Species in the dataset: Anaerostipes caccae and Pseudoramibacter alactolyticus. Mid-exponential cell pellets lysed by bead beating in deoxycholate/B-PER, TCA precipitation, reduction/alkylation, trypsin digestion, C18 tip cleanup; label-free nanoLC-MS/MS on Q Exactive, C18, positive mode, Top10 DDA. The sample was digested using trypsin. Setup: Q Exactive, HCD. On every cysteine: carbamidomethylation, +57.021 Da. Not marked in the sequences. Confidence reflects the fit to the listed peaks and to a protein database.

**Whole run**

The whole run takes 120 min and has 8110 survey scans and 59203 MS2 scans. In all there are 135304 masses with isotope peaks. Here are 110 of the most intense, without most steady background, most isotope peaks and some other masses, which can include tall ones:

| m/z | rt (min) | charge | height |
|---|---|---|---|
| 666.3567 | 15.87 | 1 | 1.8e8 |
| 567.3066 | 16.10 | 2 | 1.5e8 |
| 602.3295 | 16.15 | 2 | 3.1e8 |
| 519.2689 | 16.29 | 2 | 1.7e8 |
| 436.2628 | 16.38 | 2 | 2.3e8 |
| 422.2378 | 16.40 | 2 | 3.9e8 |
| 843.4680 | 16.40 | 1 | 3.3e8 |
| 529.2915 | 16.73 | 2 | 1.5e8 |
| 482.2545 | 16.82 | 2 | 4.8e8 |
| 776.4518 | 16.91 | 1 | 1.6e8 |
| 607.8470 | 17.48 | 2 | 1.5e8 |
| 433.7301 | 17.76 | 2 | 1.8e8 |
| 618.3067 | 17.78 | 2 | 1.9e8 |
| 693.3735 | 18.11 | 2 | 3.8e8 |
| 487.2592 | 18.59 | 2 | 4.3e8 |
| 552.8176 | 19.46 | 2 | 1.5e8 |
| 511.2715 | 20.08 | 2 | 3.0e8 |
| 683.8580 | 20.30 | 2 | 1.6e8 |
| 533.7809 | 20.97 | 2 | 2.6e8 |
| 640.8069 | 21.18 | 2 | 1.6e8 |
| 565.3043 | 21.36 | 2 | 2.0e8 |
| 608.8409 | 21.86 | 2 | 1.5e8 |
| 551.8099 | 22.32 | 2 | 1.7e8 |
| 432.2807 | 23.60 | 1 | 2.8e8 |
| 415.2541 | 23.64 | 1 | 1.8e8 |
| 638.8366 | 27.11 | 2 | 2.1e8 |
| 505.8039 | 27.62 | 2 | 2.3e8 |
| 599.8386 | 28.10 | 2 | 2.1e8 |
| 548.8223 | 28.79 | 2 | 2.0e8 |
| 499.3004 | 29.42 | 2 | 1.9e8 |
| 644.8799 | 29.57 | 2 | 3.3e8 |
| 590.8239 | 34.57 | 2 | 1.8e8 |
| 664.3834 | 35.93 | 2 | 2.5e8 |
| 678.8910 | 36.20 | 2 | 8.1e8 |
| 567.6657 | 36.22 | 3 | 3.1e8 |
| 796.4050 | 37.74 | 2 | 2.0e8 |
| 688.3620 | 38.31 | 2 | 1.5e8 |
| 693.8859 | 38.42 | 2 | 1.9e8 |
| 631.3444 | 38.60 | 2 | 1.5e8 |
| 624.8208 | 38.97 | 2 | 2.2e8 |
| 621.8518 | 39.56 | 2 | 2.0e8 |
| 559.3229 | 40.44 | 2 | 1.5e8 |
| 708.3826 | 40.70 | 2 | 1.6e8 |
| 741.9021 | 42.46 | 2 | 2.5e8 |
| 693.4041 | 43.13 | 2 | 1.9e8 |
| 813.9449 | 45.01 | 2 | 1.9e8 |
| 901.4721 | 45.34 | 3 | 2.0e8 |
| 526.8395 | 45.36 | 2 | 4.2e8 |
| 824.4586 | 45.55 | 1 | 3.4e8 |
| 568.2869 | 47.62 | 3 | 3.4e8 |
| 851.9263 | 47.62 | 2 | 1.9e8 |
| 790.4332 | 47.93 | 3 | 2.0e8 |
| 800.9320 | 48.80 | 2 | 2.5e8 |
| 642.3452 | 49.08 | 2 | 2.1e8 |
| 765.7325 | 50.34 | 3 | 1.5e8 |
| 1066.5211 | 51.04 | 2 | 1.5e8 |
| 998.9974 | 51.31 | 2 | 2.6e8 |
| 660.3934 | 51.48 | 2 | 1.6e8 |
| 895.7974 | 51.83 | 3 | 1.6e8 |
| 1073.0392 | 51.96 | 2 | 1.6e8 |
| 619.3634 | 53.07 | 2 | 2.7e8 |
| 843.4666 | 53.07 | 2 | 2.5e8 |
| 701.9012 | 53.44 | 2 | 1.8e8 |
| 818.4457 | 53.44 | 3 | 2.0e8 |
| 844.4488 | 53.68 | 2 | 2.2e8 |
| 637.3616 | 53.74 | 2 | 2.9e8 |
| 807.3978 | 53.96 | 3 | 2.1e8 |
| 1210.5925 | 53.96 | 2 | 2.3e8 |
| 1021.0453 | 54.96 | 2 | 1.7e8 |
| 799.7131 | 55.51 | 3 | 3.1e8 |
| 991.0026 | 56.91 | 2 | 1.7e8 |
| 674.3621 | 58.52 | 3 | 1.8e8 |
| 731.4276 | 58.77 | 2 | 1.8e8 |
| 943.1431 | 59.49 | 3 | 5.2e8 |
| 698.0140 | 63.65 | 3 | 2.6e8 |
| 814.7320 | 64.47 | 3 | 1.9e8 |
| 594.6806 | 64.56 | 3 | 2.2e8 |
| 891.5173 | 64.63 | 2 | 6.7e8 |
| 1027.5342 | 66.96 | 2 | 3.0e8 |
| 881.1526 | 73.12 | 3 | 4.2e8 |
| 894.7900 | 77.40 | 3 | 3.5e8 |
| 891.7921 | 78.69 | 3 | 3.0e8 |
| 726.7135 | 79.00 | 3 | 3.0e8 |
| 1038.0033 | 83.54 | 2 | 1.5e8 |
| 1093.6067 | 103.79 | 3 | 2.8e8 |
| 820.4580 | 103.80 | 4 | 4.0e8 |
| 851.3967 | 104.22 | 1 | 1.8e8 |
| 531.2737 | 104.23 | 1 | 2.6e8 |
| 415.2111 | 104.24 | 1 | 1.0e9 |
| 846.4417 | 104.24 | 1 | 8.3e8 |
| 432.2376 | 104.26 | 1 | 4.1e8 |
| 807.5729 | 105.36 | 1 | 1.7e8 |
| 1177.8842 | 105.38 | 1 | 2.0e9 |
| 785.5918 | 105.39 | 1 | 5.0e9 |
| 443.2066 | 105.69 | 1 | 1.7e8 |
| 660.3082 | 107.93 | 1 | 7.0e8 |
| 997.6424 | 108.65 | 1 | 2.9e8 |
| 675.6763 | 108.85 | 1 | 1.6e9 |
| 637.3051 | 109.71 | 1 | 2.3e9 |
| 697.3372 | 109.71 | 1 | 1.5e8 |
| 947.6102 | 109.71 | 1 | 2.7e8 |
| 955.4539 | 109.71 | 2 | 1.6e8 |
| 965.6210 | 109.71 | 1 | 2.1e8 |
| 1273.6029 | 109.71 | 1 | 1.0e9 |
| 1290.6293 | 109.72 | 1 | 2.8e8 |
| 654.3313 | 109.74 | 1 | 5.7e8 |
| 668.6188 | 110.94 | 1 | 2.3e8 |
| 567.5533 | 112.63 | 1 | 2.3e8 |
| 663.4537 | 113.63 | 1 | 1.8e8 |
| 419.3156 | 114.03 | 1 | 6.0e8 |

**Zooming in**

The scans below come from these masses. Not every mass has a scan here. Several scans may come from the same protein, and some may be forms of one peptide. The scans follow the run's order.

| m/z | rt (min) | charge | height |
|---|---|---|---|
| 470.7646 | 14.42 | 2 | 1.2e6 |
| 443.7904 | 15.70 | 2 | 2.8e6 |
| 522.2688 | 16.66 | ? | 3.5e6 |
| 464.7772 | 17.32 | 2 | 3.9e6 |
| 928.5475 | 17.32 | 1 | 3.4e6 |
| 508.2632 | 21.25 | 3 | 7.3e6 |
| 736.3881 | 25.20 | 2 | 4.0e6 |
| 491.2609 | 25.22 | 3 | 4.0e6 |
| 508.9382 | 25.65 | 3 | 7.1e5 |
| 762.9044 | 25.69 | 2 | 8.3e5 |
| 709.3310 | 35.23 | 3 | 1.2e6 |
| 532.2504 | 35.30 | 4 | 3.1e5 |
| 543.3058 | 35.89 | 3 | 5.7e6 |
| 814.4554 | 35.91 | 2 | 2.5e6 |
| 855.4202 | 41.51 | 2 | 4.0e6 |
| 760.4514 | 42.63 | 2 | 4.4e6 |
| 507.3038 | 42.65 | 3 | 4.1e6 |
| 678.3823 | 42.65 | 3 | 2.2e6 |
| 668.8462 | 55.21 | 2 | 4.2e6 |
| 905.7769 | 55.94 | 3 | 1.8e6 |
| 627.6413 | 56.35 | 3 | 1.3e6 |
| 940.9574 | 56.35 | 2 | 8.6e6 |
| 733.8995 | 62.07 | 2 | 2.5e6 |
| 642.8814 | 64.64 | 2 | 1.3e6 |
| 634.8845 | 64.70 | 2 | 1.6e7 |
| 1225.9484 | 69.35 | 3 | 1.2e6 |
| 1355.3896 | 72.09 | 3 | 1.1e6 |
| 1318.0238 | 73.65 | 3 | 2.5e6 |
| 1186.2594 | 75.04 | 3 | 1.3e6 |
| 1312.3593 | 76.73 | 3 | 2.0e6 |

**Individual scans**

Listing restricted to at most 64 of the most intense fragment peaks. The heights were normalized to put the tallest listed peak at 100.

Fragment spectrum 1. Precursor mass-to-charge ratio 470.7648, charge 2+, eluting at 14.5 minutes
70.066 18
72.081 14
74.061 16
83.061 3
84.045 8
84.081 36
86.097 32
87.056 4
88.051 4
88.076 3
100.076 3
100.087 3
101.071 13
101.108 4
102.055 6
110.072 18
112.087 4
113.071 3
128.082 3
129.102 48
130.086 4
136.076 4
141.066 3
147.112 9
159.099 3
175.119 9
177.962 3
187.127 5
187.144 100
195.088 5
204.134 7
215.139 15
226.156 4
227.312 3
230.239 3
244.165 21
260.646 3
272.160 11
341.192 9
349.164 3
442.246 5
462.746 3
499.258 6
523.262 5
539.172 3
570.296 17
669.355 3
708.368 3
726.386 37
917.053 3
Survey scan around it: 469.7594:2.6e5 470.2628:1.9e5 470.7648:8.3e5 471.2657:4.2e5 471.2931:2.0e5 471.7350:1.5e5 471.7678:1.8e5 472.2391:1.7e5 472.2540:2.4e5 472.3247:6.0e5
Sequence: TIGVAGTHGK, probability 99%
Fragment annotation: imm. V (72.081), a1 (74.061), imm. K-17 (84.081), imm. L/I (86.097), imm. K (101.108), imm. H (110.072), y1-18 (129.102), y1-17 (130.086), y1 (147.112), a2 (187.144), int HG (195.088), y2 (204.134), b2 (215.139), a3 (244.165), b3 (272.160), y3 (341.192), y4 (442.246), y5 (499.258), y6 (570.296), y8-18 (708.368), y8 (726.386)

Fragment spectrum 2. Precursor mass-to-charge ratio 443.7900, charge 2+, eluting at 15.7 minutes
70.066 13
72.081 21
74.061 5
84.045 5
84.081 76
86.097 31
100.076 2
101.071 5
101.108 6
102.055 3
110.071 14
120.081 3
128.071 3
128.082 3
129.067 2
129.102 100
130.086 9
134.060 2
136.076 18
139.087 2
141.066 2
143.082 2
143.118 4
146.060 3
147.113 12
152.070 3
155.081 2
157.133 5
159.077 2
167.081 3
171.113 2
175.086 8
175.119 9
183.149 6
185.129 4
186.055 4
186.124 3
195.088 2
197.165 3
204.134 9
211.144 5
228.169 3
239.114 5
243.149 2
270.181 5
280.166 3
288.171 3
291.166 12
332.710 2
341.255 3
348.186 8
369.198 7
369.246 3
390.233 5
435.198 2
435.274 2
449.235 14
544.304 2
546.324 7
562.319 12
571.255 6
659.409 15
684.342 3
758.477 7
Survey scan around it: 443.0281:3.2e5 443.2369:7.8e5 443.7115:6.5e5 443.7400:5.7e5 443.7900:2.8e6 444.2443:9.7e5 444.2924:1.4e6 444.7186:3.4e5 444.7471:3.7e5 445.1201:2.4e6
Sequence: KVIGVVSGK, probability 99%
Fragment annotation: imm. V (72.081), imm. K-17 (84.081), imm. L/I (86.097), a1 (101.108), y1-18 (129.102), y1-17 (130.086), y1 (147.113), y2-18 (186.124), y2 (204.134), b2-17 (211.144), b2 (228.169), int VIG (270.181), y3 (291.166), b3 (341.255), int VIGV (369.246), y4 (390.233), parent-17^2 (435.274), y6 (546.324), y7 (659.409), y8 (758.477)

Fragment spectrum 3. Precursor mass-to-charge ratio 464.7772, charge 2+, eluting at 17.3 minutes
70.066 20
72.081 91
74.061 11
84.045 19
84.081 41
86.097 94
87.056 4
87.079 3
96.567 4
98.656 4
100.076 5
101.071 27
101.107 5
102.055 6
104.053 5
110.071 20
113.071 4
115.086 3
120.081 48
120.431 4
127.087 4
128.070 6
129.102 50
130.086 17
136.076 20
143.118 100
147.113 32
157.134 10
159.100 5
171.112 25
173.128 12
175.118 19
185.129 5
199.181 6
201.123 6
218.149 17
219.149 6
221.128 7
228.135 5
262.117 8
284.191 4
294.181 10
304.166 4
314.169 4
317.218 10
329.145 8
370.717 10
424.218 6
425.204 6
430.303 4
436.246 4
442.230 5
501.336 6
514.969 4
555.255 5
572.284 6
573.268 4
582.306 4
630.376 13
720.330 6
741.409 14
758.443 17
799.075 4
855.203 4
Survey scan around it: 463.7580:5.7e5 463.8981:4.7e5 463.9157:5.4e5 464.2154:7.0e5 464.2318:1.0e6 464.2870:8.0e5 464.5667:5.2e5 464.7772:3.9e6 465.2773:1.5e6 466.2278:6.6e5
Sequence: AVQEALVAK, probability 98%
Fragment annotation: imm. V (72.081), imm. E-18 (84.045), imm. K-17 (84.081), imm. L/I (86.097), imm. Q (101.071), imm. K (101.107), imm. E (102.055), y1-18 (129.102), y1-17 (130.086), a2 (143.118), y1 (147.113), int AL-28 (157.134), b2 (171.112), int AL (185.129), y2-17 (201.123), y2 (218.149), int VQ (228.135), int EAL (314.169), y3 (317.218), int QEA (329.145), y7-18^2 (370.717), y4 (430.303), int QEAL (442.230), y5 (501.336), y6 (630.376), y7-17 (741.409), y7 (758.443)

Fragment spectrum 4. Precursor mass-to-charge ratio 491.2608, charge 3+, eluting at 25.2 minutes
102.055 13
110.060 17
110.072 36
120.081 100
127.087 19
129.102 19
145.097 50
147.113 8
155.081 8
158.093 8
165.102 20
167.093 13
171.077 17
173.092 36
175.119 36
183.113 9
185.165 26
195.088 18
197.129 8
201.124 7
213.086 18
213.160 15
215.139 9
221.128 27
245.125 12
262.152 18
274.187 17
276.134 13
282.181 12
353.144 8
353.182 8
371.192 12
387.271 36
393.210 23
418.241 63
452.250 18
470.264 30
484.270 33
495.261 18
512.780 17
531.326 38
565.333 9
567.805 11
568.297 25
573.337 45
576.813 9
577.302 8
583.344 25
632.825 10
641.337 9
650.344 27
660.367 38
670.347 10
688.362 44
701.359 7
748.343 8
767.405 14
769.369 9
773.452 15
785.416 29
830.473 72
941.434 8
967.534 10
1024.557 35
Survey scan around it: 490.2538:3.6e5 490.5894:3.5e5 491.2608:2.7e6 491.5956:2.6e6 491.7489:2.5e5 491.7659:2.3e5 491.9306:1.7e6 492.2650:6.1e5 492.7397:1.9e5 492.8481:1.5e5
Sequence: ATFQGHGIELGVSR, probability 99%
Fragment annotation: imm. E (102.055), imm. H (110.072), imm. F (120.081), a2 (145.097), b2-18 (155.081), y1-17 (158.093), int GH-28 (167.093), b2 (173.092), y1 (175.119), int GH (195.088), y2-17 (245.125), y2 (262.152), int FQ (276.134), y4 (418.241), y9^2 (484.270), y10^2 (512.780), y5 (531.326), y11-18^2 (567.805), y11-17^2 (568.297), y11^2 (576.813), y12-18^2 (641.337), y12^2 (650.344), y6 (660.367), y7 (773.452), y8 (830.473), y9 (967.534), y10 (1024.557)

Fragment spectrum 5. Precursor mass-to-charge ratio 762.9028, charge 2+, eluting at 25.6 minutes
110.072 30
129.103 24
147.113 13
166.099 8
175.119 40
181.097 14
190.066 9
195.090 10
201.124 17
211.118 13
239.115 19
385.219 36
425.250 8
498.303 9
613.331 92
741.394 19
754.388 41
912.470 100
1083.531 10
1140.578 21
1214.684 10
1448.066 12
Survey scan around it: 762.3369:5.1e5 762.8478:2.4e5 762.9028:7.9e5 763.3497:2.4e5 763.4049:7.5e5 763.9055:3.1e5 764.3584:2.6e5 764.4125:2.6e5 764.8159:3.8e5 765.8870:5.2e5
Sequence: RLDIN[Deamidated]GAPMNPVAR, probability 90%
Fragment annotation: y1 (175.119), b3 (385.219), y4-17 (425.250), b4 (498.303), b5 (613.331), b7 (741.394), parent-17^2 (754.388), y9 (912.470), b10 (1083.531), y11 (1140.578)

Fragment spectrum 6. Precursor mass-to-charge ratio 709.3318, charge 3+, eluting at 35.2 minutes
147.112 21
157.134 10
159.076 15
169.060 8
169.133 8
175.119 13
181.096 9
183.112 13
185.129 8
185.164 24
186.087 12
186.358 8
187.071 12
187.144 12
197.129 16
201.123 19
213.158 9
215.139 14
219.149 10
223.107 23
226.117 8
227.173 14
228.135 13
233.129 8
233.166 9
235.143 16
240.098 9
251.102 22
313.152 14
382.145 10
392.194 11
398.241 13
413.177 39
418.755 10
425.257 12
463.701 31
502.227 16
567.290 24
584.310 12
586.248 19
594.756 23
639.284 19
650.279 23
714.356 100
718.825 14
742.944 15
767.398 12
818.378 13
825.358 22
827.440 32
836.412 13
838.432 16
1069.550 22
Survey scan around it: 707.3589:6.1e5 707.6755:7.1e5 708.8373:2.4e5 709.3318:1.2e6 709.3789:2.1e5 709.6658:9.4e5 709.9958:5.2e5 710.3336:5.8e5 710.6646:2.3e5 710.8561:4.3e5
Sequence: TREDHADTMNQLFSAYAR, probability 99%
Fragment annotation: int SA (159.076), y1 (175.119), int AD (187.071), y3-17 (392.194), b7^2 (413.177), b8^2 (463.701), b4 (502.227), y5 (567.290), b10^2 (586.248), b5 (639.284), b11^2 (650.279), y6 (714.356), b7 (825.358), y7 (827.440), y9 (1069.550)

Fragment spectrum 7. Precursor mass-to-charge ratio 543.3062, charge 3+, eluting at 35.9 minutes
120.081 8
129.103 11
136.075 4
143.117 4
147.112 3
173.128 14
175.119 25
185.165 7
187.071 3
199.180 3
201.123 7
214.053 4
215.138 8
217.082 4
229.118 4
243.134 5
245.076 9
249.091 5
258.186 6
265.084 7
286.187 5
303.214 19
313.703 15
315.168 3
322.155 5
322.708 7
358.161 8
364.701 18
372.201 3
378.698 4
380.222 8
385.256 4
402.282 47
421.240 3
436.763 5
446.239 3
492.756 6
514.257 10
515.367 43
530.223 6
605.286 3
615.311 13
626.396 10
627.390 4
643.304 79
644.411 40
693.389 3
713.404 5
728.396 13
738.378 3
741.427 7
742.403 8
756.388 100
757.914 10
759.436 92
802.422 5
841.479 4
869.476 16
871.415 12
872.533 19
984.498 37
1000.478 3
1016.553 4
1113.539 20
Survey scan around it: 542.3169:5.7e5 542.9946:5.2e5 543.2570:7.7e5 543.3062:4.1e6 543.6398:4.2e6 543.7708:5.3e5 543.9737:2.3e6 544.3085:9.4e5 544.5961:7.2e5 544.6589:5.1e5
Sequence: IERDELLDELVKR, probability 99%
Fragment annotation: y1 (175.119), int LD-28 (201.123), a2 (215.138), int DE-28 (217.082), int LD (229.118), b2 (243.134), int DE (245.076), y4^2 (258.186), y2-17 (286.187), y2 (303.214), y5-18^2 (313.703), b5^2 (322.155), y5^2 (322.708), int DEL (358.161), b6^2 (378.698), y6^2 (380.222), y3-17 (385.256), y3 (402.282), y7^2 (436.763), b8^2 (492.756), b4 (514.257), y4 (515.367), int ERDE (530.223), a5 (615.311), y5-18 (626.396), b5 (643.304), y5 (644.411), y11^2 (693.389), a6 (728.396), b6-18 (738.378), y6-18 (741.427), y6-17 (742.403), b6 (756.388), y12^2 (757.914), y6 (759.436), a7 (841.479), b7 (869.476), b8 (984.498), b9 (1113.539)

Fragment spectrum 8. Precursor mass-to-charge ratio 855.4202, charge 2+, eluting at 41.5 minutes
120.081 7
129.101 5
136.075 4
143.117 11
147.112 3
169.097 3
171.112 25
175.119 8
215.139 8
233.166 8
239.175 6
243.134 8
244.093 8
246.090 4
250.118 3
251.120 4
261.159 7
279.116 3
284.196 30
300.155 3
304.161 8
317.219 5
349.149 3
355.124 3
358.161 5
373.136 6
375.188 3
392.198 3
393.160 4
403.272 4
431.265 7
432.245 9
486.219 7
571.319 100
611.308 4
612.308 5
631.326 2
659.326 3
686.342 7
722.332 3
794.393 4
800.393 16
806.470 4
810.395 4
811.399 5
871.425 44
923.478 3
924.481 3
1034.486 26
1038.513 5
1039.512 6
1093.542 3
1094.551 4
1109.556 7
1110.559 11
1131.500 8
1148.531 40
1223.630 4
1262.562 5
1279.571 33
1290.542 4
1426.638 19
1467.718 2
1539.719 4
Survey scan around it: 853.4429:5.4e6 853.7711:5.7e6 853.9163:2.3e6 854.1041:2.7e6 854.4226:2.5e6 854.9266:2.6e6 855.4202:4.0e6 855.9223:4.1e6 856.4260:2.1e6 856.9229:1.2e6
Sequence: AVLFMNYANDPAVER, probability 99%
Fragment annotation: imm. F (120.081), imm. Y (136.075), a2 (143.117), int PA (169.097), b2 (171.112), y1 (175.119), int LF-28 (233.166), int MN (246.090), int FM-28 (251.120), int LF (261.159), int FM (279.116), b3 (284.196), int AVE (300.155), y2 (304.161), int NYA (349.149), int LFM (392.198), int FMN (393.160), a4 (403.272), b4 (431.265), y5 (571.319), b6-17 (659.326), y6 (686.342), y7 (800.393), y8 (871.425), y9 (1034.486), y10-17 (1131.500), y10 (1148.531), y11 (1279.571), y12 (1426.638), y13 (1539.719)

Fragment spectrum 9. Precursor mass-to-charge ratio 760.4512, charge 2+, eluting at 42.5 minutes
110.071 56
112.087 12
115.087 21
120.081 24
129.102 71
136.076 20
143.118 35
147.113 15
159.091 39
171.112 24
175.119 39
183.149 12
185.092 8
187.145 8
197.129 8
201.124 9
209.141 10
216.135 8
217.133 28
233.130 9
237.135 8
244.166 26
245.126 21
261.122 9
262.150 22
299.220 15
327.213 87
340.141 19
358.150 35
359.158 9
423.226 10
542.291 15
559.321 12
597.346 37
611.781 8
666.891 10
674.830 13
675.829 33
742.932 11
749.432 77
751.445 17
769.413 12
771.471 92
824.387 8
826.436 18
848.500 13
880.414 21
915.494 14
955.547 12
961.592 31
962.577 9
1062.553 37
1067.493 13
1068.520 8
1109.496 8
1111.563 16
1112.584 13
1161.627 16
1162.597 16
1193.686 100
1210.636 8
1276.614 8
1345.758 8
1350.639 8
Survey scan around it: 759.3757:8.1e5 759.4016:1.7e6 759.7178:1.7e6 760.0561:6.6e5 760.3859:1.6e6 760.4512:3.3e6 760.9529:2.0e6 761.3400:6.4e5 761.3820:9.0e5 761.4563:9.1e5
Sequence: GIRPPIDVLPSLSR, probability 99%
Fragment annotation: imm. R-17 (112.087), a2 (143.118), b2 (171.112), y1 (175.119), int PS (185.092), int SL (201.124), y2-17 (245.126), y2 (262.150), a3 (299.220), b3 (327.213), int PPID (423.226), y5-17 (542.291), y5 (559.321), y11^2 (597.346), y12-17^2 (666.891), b7 (749.432), parent-18^2 (751.445), y7 (771.471), b8 (848.500), b9 (961.592), y11 (1193.686), b13 (1345.758)

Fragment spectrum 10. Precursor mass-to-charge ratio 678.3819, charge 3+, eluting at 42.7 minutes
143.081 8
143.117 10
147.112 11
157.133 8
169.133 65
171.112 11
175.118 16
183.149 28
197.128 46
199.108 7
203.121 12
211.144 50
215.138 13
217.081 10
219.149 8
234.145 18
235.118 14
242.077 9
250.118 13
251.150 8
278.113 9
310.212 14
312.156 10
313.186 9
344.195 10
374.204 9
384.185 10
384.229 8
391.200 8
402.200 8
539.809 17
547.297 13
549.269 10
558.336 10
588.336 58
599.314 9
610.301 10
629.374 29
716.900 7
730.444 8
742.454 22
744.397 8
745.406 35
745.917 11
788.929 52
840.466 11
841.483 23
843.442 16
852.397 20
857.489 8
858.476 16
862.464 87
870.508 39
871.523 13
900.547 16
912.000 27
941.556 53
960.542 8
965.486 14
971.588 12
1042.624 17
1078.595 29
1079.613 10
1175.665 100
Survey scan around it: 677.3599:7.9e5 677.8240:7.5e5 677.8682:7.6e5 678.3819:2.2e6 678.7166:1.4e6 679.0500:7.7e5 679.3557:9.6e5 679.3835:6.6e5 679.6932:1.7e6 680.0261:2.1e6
Sequence: LPVFSGSGLPHAQLAAQIAR, probability 99%
Fragment annotation: int AA (143.081), int GL-28 (143.117), int PV-28 (169.133), int GL (171.112), y1 (175.118), a2 (183.149), int PV (197.128), b2 (211.144), int PH (235.118), b3 (310.212), int AQL (313.186), int PVF (344.195), int VFSG (391.200), y10^2 (539.809), int PHAQL (547.297), y5 (558.336), y11^2 (588.336), y6 (629.374), y14^2 (716.900), y7 (742.454), y15^2 (745.406), y16^2 (788.929), b9-18 (840.466), b9 (858.476), y17^2 (862.464), y8 (870.508), y18^2 (912.000), y9 (941.556), y10 (1078.595), y11 (1175.665)

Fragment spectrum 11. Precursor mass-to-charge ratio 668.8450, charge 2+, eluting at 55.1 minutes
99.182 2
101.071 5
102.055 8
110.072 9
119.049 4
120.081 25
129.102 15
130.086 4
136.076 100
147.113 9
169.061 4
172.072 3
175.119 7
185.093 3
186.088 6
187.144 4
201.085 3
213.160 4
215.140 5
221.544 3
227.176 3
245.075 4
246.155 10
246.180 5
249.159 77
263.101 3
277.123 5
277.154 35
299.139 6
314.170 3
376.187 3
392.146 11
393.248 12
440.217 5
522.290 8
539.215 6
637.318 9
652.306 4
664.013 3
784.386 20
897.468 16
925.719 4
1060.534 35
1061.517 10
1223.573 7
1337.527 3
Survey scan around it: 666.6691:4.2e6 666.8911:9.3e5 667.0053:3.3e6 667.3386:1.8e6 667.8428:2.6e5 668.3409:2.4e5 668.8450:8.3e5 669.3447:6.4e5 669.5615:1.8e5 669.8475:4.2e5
Sequence: IYYLFDEFVK, probability 99%
Fragment annotation: imm. E (102.055), imm. F (120.081), y1-18 (129.102), y1-17 (130.086), imm. Y (136.076), y1 (147.113), int DE (245.075), y2 (246.180), a2 (249.159), int FD (263.101), b2 (277.154), int LFD (376.187), int FDE (392.146), y3 (393.248), b3 (440.217), y4 (522.290), int FDEF (539.215), y5 (637.318), y6 (784.386), y7 (897.468), y8 (1060.534)

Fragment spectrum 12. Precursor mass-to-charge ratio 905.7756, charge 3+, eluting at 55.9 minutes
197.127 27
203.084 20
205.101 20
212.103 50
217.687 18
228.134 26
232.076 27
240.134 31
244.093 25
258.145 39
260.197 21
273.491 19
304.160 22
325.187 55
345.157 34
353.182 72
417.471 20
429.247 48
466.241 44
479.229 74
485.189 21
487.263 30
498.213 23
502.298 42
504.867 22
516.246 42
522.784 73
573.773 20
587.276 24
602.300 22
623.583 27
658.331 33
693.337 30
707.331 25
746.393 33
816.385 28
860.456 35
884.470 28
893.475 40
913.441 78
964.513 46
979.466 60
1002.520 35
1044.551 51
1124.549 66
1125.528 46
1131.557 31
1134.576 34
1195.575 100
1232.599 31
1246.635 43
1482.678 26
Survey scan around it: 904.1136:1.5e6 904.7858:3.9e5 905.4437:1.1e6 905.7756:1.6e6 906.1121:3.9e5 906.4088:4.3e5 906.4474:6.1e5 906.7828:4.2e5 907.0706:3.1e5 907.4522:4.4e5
Sequence: IPGQHNVLNAMACIACADYLNIQK isolated at M+1, probability 90%
Fragment annotation: y2-17 (258.145), int ACI (345.157), b9^2 (487.263), y4 (502.298), b10^2 (522.784), b7 (746.393), y7 (893.475), y8 (964.513), b10 (1044.551), y9 (1124.549), y10 (1195.575), b12 (1246.635)

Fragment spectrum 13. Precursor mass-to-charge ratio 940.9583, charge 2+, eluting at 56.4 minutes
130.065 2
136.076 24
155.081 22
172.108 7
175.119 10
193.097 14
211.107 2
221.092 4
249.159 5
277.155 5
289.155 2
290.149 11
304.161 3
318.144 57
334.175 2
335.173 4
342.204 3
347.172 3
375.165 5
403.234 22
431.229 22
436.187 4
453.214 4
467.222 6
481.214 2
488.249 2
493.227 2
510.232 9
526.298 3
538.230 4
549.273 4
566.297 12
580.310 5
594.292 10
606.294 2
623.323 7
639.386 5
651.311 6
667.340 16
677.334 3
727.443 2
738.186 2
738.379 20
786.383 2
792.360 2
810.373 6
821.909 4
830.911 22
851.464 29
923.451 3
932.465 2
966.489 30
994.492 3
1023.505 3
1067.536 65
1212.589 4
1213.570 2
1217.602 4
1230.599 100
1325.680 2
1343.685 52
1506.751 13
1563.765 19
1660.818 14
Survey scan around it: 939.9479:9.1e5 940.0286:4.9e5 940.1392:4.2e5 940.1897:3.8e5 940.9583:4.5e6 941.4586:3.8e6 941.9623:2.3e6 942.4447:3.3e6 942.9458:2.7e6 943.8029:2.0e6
Sequence: GYPGYLYTDLASLYER, probability 99%
Fragment annotation: imm. Y (136.076), int PG (155.081), y1 (175.119), a2 (193.097), b2 (221.092), int YL-28 (249.159), int YL (277.155), a3 (290.149), y2 (304.161), b3 (318.144), int GYL (334.175), a4 (347.172), b4 (375.165), int PGYL (431.229), y3 (467.222), int LYTD (493.227), a5 (510.232), b5 (538.230), y4 (580.310), int PGYLY (594.292), a6 (623.323), b6 (651.311), y5 (667.340), y6 (738.379), y14-18^2 (821.909), y14^2 (830.911), y7 (851.464), y8 (966.489), y9 (1067.536), y10-18 (1212.589), y10-17 (1213.570), y10 (1230.599), y11-18 (1325.680), y11 (1343.685), y12 (1506.751), y13 (1563.765), y14 (1660.818)

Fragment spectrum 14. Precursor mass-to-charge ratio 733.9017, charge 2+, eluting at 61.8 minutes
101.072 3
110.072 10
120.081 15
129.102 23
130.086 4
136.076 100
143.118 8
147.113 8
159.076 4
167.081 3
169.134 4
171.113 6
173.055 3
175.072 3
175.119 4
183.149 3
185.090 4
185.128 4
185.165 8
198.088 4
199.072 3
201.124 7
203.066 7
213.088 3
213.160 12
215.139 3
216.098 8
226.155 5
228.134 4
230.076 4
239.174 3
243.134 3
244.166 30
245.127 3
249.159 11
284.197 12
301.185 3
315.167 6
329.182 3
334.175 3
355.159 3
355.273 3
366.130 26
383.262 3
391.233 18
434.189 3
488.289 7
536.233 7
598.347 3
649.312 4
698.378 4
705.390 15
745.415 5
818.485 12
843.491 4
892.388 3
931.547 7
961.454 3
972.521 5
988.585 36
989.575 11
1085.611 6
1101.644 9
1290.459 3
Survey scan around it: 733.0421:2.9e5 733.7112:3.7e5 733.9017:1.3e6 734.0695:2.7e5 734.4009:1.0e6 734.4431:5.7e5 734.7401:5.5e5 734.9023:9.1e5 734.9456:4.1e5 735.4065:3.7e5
Sequence: SDYLGLLSQVFPK, probability 99%
Fragment annotation: imm. Q (101.072), imm. F (120.081), y1-18 (129.102), y1-17 (130.086), imm. Y (136.076), int LG-28 (143.118), y1 (147.113), int LG (171.113), a2 (175.072), int SQ-18 (198.088), int LS (201.124), b2 (203.066), int SQ (216.098), y2-18 (226.155), int QV (228.134), y2 (244.166), int FP (245.127), int LGL (284.197), int SQV (315.167), int LSQ (329.182), int YLG (334.175), b3 (366.130), y3 (391.233), b5 (536.233), b6 (649.312), y6 (705.390), y7 (818.485), y8 (931.547), y9 (988.585)

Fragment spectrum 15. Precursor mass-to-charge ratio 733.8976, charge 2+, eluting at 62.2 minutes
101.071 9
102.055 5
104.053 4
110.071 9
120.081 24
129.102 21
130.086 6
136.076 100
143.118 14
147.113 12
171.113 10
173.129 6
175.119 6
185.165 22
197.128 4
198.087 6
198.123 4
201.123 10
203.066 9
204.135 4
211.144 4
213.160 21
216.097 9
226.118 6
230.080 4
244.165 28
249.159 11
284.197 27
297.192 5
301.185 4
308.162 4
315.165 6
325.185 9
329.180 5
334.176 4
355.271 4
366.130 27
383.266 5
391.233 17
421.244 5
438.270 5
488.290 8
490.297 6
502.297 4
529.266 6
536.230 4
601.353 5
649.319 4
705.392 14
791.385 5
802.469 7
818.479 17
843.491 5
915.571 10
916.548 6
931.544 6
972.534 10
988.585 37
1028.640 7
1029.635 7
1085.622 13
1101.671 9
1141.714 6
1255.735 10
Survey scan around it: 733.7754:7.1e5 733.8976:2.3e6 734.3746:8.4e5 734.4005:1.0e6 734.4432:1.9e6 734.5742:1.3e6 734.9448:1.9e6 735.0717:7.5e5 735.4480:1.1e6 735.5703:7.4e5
Same precursor as scan 14 and at about the same time. Shared peaks include scan 14's b5, b6, y1, y2, y3, y6, y7 and y9.
Sequence: SDYLGLLSQVFPK, probability 99%
Fragment annotation: imm. Q (101.071), imm. F (120.081), y1-18 (129.102), y1-17 (130.086), imm. Y (136.076), int LG-28 (143.118), y1 (147.113), int LG (171.113), int LS-28 (173.129), int SQ-18 (198.087), int LS (201.123), b2 (203.066), int SQ (216.097), y2 (244.165), int LGL (284.197), int SQV (315.165), int LSQ (329.180), int YLG (334.176), b3 (366.130), y3 (391.233), y4 (490.297), b5 (536.230), b6 (649.319), y6 (705.392), y7 (818.479), y9 (988.585), y10 (1101.671)

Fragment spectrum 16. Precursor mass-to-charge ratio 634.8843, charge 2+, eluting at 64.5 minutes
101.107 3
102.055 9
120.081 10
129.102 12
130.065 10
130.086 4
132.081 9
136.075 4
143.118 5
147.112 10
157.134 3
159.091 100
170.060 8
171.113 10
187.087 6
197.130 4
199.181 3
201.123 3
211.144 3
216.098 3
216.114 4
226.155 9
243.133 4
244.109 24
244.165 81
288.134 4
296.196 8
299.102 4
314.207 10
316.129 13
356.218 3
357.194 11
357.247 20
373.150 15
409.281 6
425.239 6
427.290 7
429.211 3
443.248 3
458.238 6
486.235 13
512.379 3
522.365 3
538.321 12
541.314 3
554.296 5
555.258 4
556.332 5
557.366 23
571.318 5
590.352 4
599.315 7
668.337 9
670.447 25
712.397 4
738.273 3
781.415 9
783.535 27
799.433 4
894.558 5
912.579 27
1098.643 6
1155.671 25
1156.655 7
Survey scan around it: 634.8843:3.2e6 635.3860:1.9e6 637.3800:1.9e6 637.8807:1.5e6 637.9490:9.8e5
Sequence: IGWELLSILPK, probability 99%
Fragment annotation: imm. K (101.107), imm. E (102.055), y1-18 (129.102), y1-17 (130.086), a2 (143.118), y1 (147.112), imm. W (159.091), b2 (171.113), int LS (201.123), int LP (211.144), int GW-28 (216.114), y2-18 (226.155), int EL (243.133), int GW (244.109), y2 (244.165), int WE-28 (288.134), int LLS-18 (296.196), int LLS (314.207), int WE (316.129), int ELL (356.218), b3 (357.194), y3 (357.247), int GWE (373.150), int LLSI (427.290), int WEL (429.211), int ELLS (443.248), a4 (458.238), b4 (486.235), y9-17^2 (541.314), y5 (557.366), a5 (571.318), b5 (599.315), y6 (670.447), b6 (712.397), b7-18 (781.415), y7 (783.535), b7 (799.433), y8-18 (894.558), y8 (912.579), y9 (1098.643), y10 (1155.671)

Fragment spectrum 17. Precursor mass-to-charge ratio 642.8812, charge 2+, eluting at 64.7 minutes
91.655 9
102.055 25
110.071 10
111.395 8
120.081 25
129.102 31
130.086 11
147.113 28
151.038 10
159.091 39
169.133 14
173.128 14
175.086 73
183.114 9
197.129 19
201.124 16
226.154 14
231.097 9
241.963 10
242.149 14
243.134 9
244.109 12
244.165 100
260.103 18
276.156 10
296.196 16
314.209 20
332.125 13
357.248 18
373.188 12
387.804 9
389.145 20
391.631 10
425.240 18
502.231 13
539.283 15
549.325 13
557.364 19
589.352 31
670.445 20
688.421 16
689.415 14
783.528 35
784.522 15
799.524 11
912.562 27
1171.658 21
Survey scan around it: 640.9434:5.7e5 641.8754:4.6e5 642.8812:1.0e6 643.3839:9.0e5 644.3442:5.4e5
Against scan 16, the neutral mass is about 15.99 Da heavier. Shared peaks include that scan's y1, y2, y3, y5, y6, y7 and y8. Moved by the same mass: scan 16's b3 to 373.188, b4 to 502.231, y10 to 1171.658.
Sequence: IGW[Oxidation]ELLSILPK, probability 75% / none of these, probability 25%
Fragment annotation: imm. E (102.055), y1-18 (129.102), y1-17 (130.086), y1 (147.113), imm. W (159.091), y2-18 (226.154), y2 (244.165), int LLS-18 (296.196), int LLS (314.209), y3 (357.248), b3 (373.188), int GW[Oxidation]E (389.145), b4 (502.231), y9-17^2 (549.325), y5 (557.364), y6 (670.445), y7 (783.528), y8 (912.562), y10 (1171.658)

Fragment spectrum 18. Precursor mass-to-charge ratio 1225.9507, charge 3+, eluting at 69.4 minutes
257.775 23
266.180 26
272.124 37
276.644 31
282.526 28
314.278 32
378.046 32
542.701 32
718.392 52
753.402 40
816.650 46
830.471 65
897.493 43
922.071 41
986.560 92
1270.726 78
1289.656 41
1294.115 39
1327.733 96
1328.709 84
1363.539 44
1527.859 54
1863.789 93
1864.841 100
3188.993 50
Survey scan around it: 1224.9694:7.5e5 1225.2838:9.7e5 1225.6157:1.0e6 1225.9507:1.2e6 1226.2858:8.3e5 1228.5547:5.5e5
Sequence: TTTSSMIATLLHCAEMDPSVSIGGNIGVIGGNATLGK isolated at M+2, probability 60% / none of these, probability 40%
Fragment annotation: y9 (830.471), y20-17^2 (897.493), y11 (986.560), y14 (1270.726), y15 (1327.733), y17 (1527.859)

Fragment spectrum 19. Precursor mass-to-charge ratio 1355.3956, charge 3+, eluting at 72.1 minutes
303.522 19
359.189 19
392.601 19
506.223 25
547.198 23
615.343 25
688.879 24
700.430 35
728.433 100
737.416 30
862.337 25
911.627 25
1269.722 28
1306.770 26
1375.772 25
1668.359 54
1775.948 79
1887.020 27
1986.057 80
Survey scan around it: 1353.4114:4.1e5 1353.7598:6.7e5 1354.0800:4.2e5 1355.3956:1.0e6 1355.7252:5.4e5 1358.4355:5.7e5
Sequence: KGSITQIPILSMPEDDITHPIPDLTGYITEGQIILSR isolated at M+2, probability 60% / none of these, probability 40%
Fragment annotation: int GSIT (359.189), b6 (615.343), a7 (700.430), b7 (728.433), b12 (1269.722), y16 (1775.948), y18 (1986.057)

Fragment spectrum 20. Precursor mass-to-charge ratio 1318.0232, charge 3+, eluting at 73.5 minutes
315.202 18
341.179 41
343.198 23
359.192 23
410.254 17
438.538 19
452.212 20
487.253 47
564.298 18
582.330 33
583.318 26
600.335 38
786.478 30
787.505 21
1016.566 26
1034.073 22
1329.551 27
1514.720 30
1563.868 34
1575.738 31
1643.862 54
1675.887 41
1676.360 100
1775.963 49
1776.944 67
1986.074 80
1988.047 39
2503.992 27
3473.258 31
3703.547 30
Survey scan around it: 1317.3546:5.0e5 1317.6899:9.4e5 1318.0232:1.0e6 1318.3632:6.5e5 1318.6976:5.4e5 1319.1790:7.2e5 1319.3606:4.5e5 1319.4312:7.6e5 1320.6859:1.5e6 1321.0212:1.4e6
Sequence: GSITQIPILSM[Oxidation]PEDDITHPIPDLTGYITEGQIILSR isolated at M+2, probability 45% / GSITQIPILSMPEDDITH[Oxidation]PIPDLTGYITEGQIILSR isolated at M+2, probability 5% / none of these, probability 50%
The doubt is over which residue is modified.
Fragment annotation for the first candidate: b4-18 (341.179), int ITQ (343.198), b4 (359.192), b5 (487.253), b6-18 (582.330), b6-17 (583.318), b6 (600.335), y7 (786.478), y9 (1016.566), y14 (1563.868), y30-64^2 (1643.862), y30^2 (1675.887), y16 (1775.963), y18 (1986.074)

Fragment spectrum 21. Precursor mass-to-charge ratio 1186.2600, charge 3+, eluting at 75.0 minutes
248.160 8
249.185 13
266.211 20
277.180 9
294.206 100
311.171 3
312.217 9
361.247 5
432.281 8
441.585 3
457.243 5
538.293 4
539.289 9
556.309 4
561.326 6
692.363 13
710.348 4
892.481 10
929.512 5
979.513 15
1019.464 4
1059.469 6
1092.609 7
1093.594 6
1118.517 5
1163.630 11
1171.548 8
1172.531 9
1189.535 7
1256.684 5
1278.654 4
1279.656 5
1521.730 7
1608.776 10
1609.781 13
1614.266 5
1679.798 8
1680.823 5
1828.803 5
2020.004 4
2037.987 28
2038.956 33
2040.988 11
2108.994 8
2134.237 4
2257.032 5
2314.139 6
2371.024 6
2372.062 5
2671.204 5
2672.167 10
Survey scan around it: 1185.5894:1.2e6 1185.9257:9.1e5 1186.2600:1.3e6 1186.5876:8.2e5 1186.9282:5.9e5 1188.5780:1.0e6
Sequence: no peptide assigned

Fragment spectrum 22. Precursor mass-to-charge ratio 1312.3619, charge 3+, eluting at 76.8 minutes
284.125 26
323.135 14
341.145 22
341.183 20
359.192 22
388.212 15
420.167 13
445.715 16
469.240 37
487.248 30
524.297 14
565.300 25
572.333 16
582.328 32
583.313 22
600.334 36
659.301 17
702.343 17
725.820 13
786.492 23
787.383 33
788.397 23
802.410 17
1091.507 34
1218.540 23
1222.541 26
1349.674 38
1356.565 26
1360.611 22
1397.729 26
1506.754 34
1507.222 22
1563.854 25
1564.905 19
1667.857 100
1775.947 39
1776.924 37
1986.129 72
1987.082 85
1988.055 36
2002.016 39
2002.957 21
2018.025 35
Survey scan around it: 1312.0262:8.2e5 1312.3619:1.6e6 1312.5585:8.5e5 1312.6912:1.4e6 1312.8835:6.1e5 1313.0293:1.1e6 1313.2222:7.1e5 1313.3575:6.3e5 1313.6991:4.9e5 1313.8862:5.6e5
Sequence: GSITQIPILSMPEDDITHPIPDLTGYITEGQIILSR isolated at M+1, probability 60% / none of these, probability 40%
Fragment annotation: b4-18 (341.183), b4 (359.192), b5-18 (469.240), b5 (487.248), b6-18 (582.328), b6-17 (583.313), b6 (600.334), y7 (786.492), y14 (1563.854), y30^2 (1667.857), y16 (1775.947)

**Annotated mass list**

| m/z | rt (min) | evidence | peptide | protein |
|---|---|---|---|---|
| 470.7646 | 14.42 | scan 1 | TIGVAGTHGK | murC |
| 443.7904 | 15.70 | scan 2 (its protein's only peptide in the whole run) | KVIGVVSGK | Iron-sulfur cluster carrier protein (B0MB94) (rests on one peptide) |
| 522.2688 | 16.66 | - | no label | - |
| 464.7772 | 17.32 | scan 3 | AVQEALVAK | Uncharacterized protein (E6MG86) |
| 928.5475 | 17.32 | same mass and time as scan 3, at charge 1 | AVQEALVAK | Uncharacterized protein (E6MG86) |
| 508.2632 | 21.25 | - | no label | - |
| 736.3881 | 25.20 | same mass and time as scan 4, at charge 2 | ATFQGHGIELGVSR | atpB |
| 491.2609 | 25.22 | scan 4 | ATFQGHGIELGVSR | atpB |
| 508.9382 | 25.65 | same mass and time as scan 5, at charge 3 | RLDIN[Deamidated]GAPMNPVAR | atpB |
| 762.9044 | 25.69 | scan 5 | RLDIN[Deamidated]GAPMNPVAR | atpB |
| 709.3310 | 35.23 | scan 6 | TREDHADTMNQLFSAYAR | atpB |
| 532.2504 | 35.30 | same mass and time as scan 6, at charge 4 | TREDHADTMNQLFSAYAR | atpB |
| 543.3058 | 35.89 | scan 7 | IERDELLDELVKR | Uncharacterized protein (E6MG86) |
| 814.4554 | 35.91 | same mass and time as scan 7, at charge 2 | IERDELLDELVKR | Uncharacterized protein (E6MG86) |
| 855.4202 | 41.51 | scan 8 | AVLFMNYANDPAVER | atpB |
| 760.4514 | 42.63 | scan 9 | GIRPPIDVLPSLSR | atpB |
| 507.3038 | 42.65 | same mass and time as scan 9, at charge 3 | GIRPPIDVLPSLSR | atpB |
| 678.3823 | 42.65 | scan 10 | LPVFSGSGLPHAQLAAQIAR | atpB |
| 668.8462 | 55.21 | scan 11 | IYYLFDEFVK | murC |
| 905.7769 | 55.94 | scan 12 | IPGQHNVLNAMACIACADYLNIQK isolated at M+1 | murC |
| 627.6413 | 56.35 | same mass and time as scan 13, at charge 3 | GYPGYLYTDLASLYER | atpB |
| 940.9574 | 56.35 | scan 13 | GYPGYLYTDLASLYER | atpB |
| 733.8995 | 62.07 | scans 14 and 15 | SDYLGLLSQVFPK | murC |
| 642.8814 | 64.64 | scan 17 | IGW[Oxidation]ELLSILPK (uncertain) | atpB, if the peptide is right |
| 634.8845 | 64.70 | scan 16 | IGWELLSILPK | atpB |
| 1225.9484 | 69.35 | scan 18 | TTTSSMIATLLHCAEMDPSVSIGGNIGVIGGNATLGK isolated at M+2 (uncertain) | murC, if the peptide is right |
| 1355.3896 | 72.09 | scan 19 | KGSITQIPILSMPEDDITHPIPDLTGYITEGQIILSR isolated at M+2 (uncertain) | atpB, if the peptide is right |
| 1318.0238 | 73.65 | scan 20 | GSITQIPILSM[Oxidation]PEDDITHPIPDLTGYITEGQIILSR isolated at M+2 (only a guess) | atpB, if the peptide is right |
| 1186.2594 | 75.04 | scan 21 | no label | - |
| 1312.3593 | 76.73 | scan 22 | GSITQIPILSMPEDDITHPIPDLTGYITEGQIILSR isolated at M+1 (uncertain) | atpB, if the peptide is right |

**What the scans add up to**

- Scans 1, 11, 12, 14 and 15: 4 peptides of UDP-N-acetylmuramate--L-alanine ligase (murC, E6MGN3). These scans cover residues 104-126, 285-308 and 374-383 of its 480 residues. Scan 18 may belong here too.
- Scans 3 and 7: 2 peptides of Uncharacterized protein (HMP0721_1019, E6MG86). These scans cover residues 43-51 and 84-96 of its 103 residues.
- Scans 4, 5, 6, 8, 9, 10, 13 and 16: 8 peptides of V-type ATP synthase beta chain (atpB, E6MFQ1). These scans cover residues 70-83, 108-121, 147-166, 207-221, 272-287, 337-350, 361-378 and 429-439 of its 464 residues. Scans 17, 19, 20 and 22 may belong here too.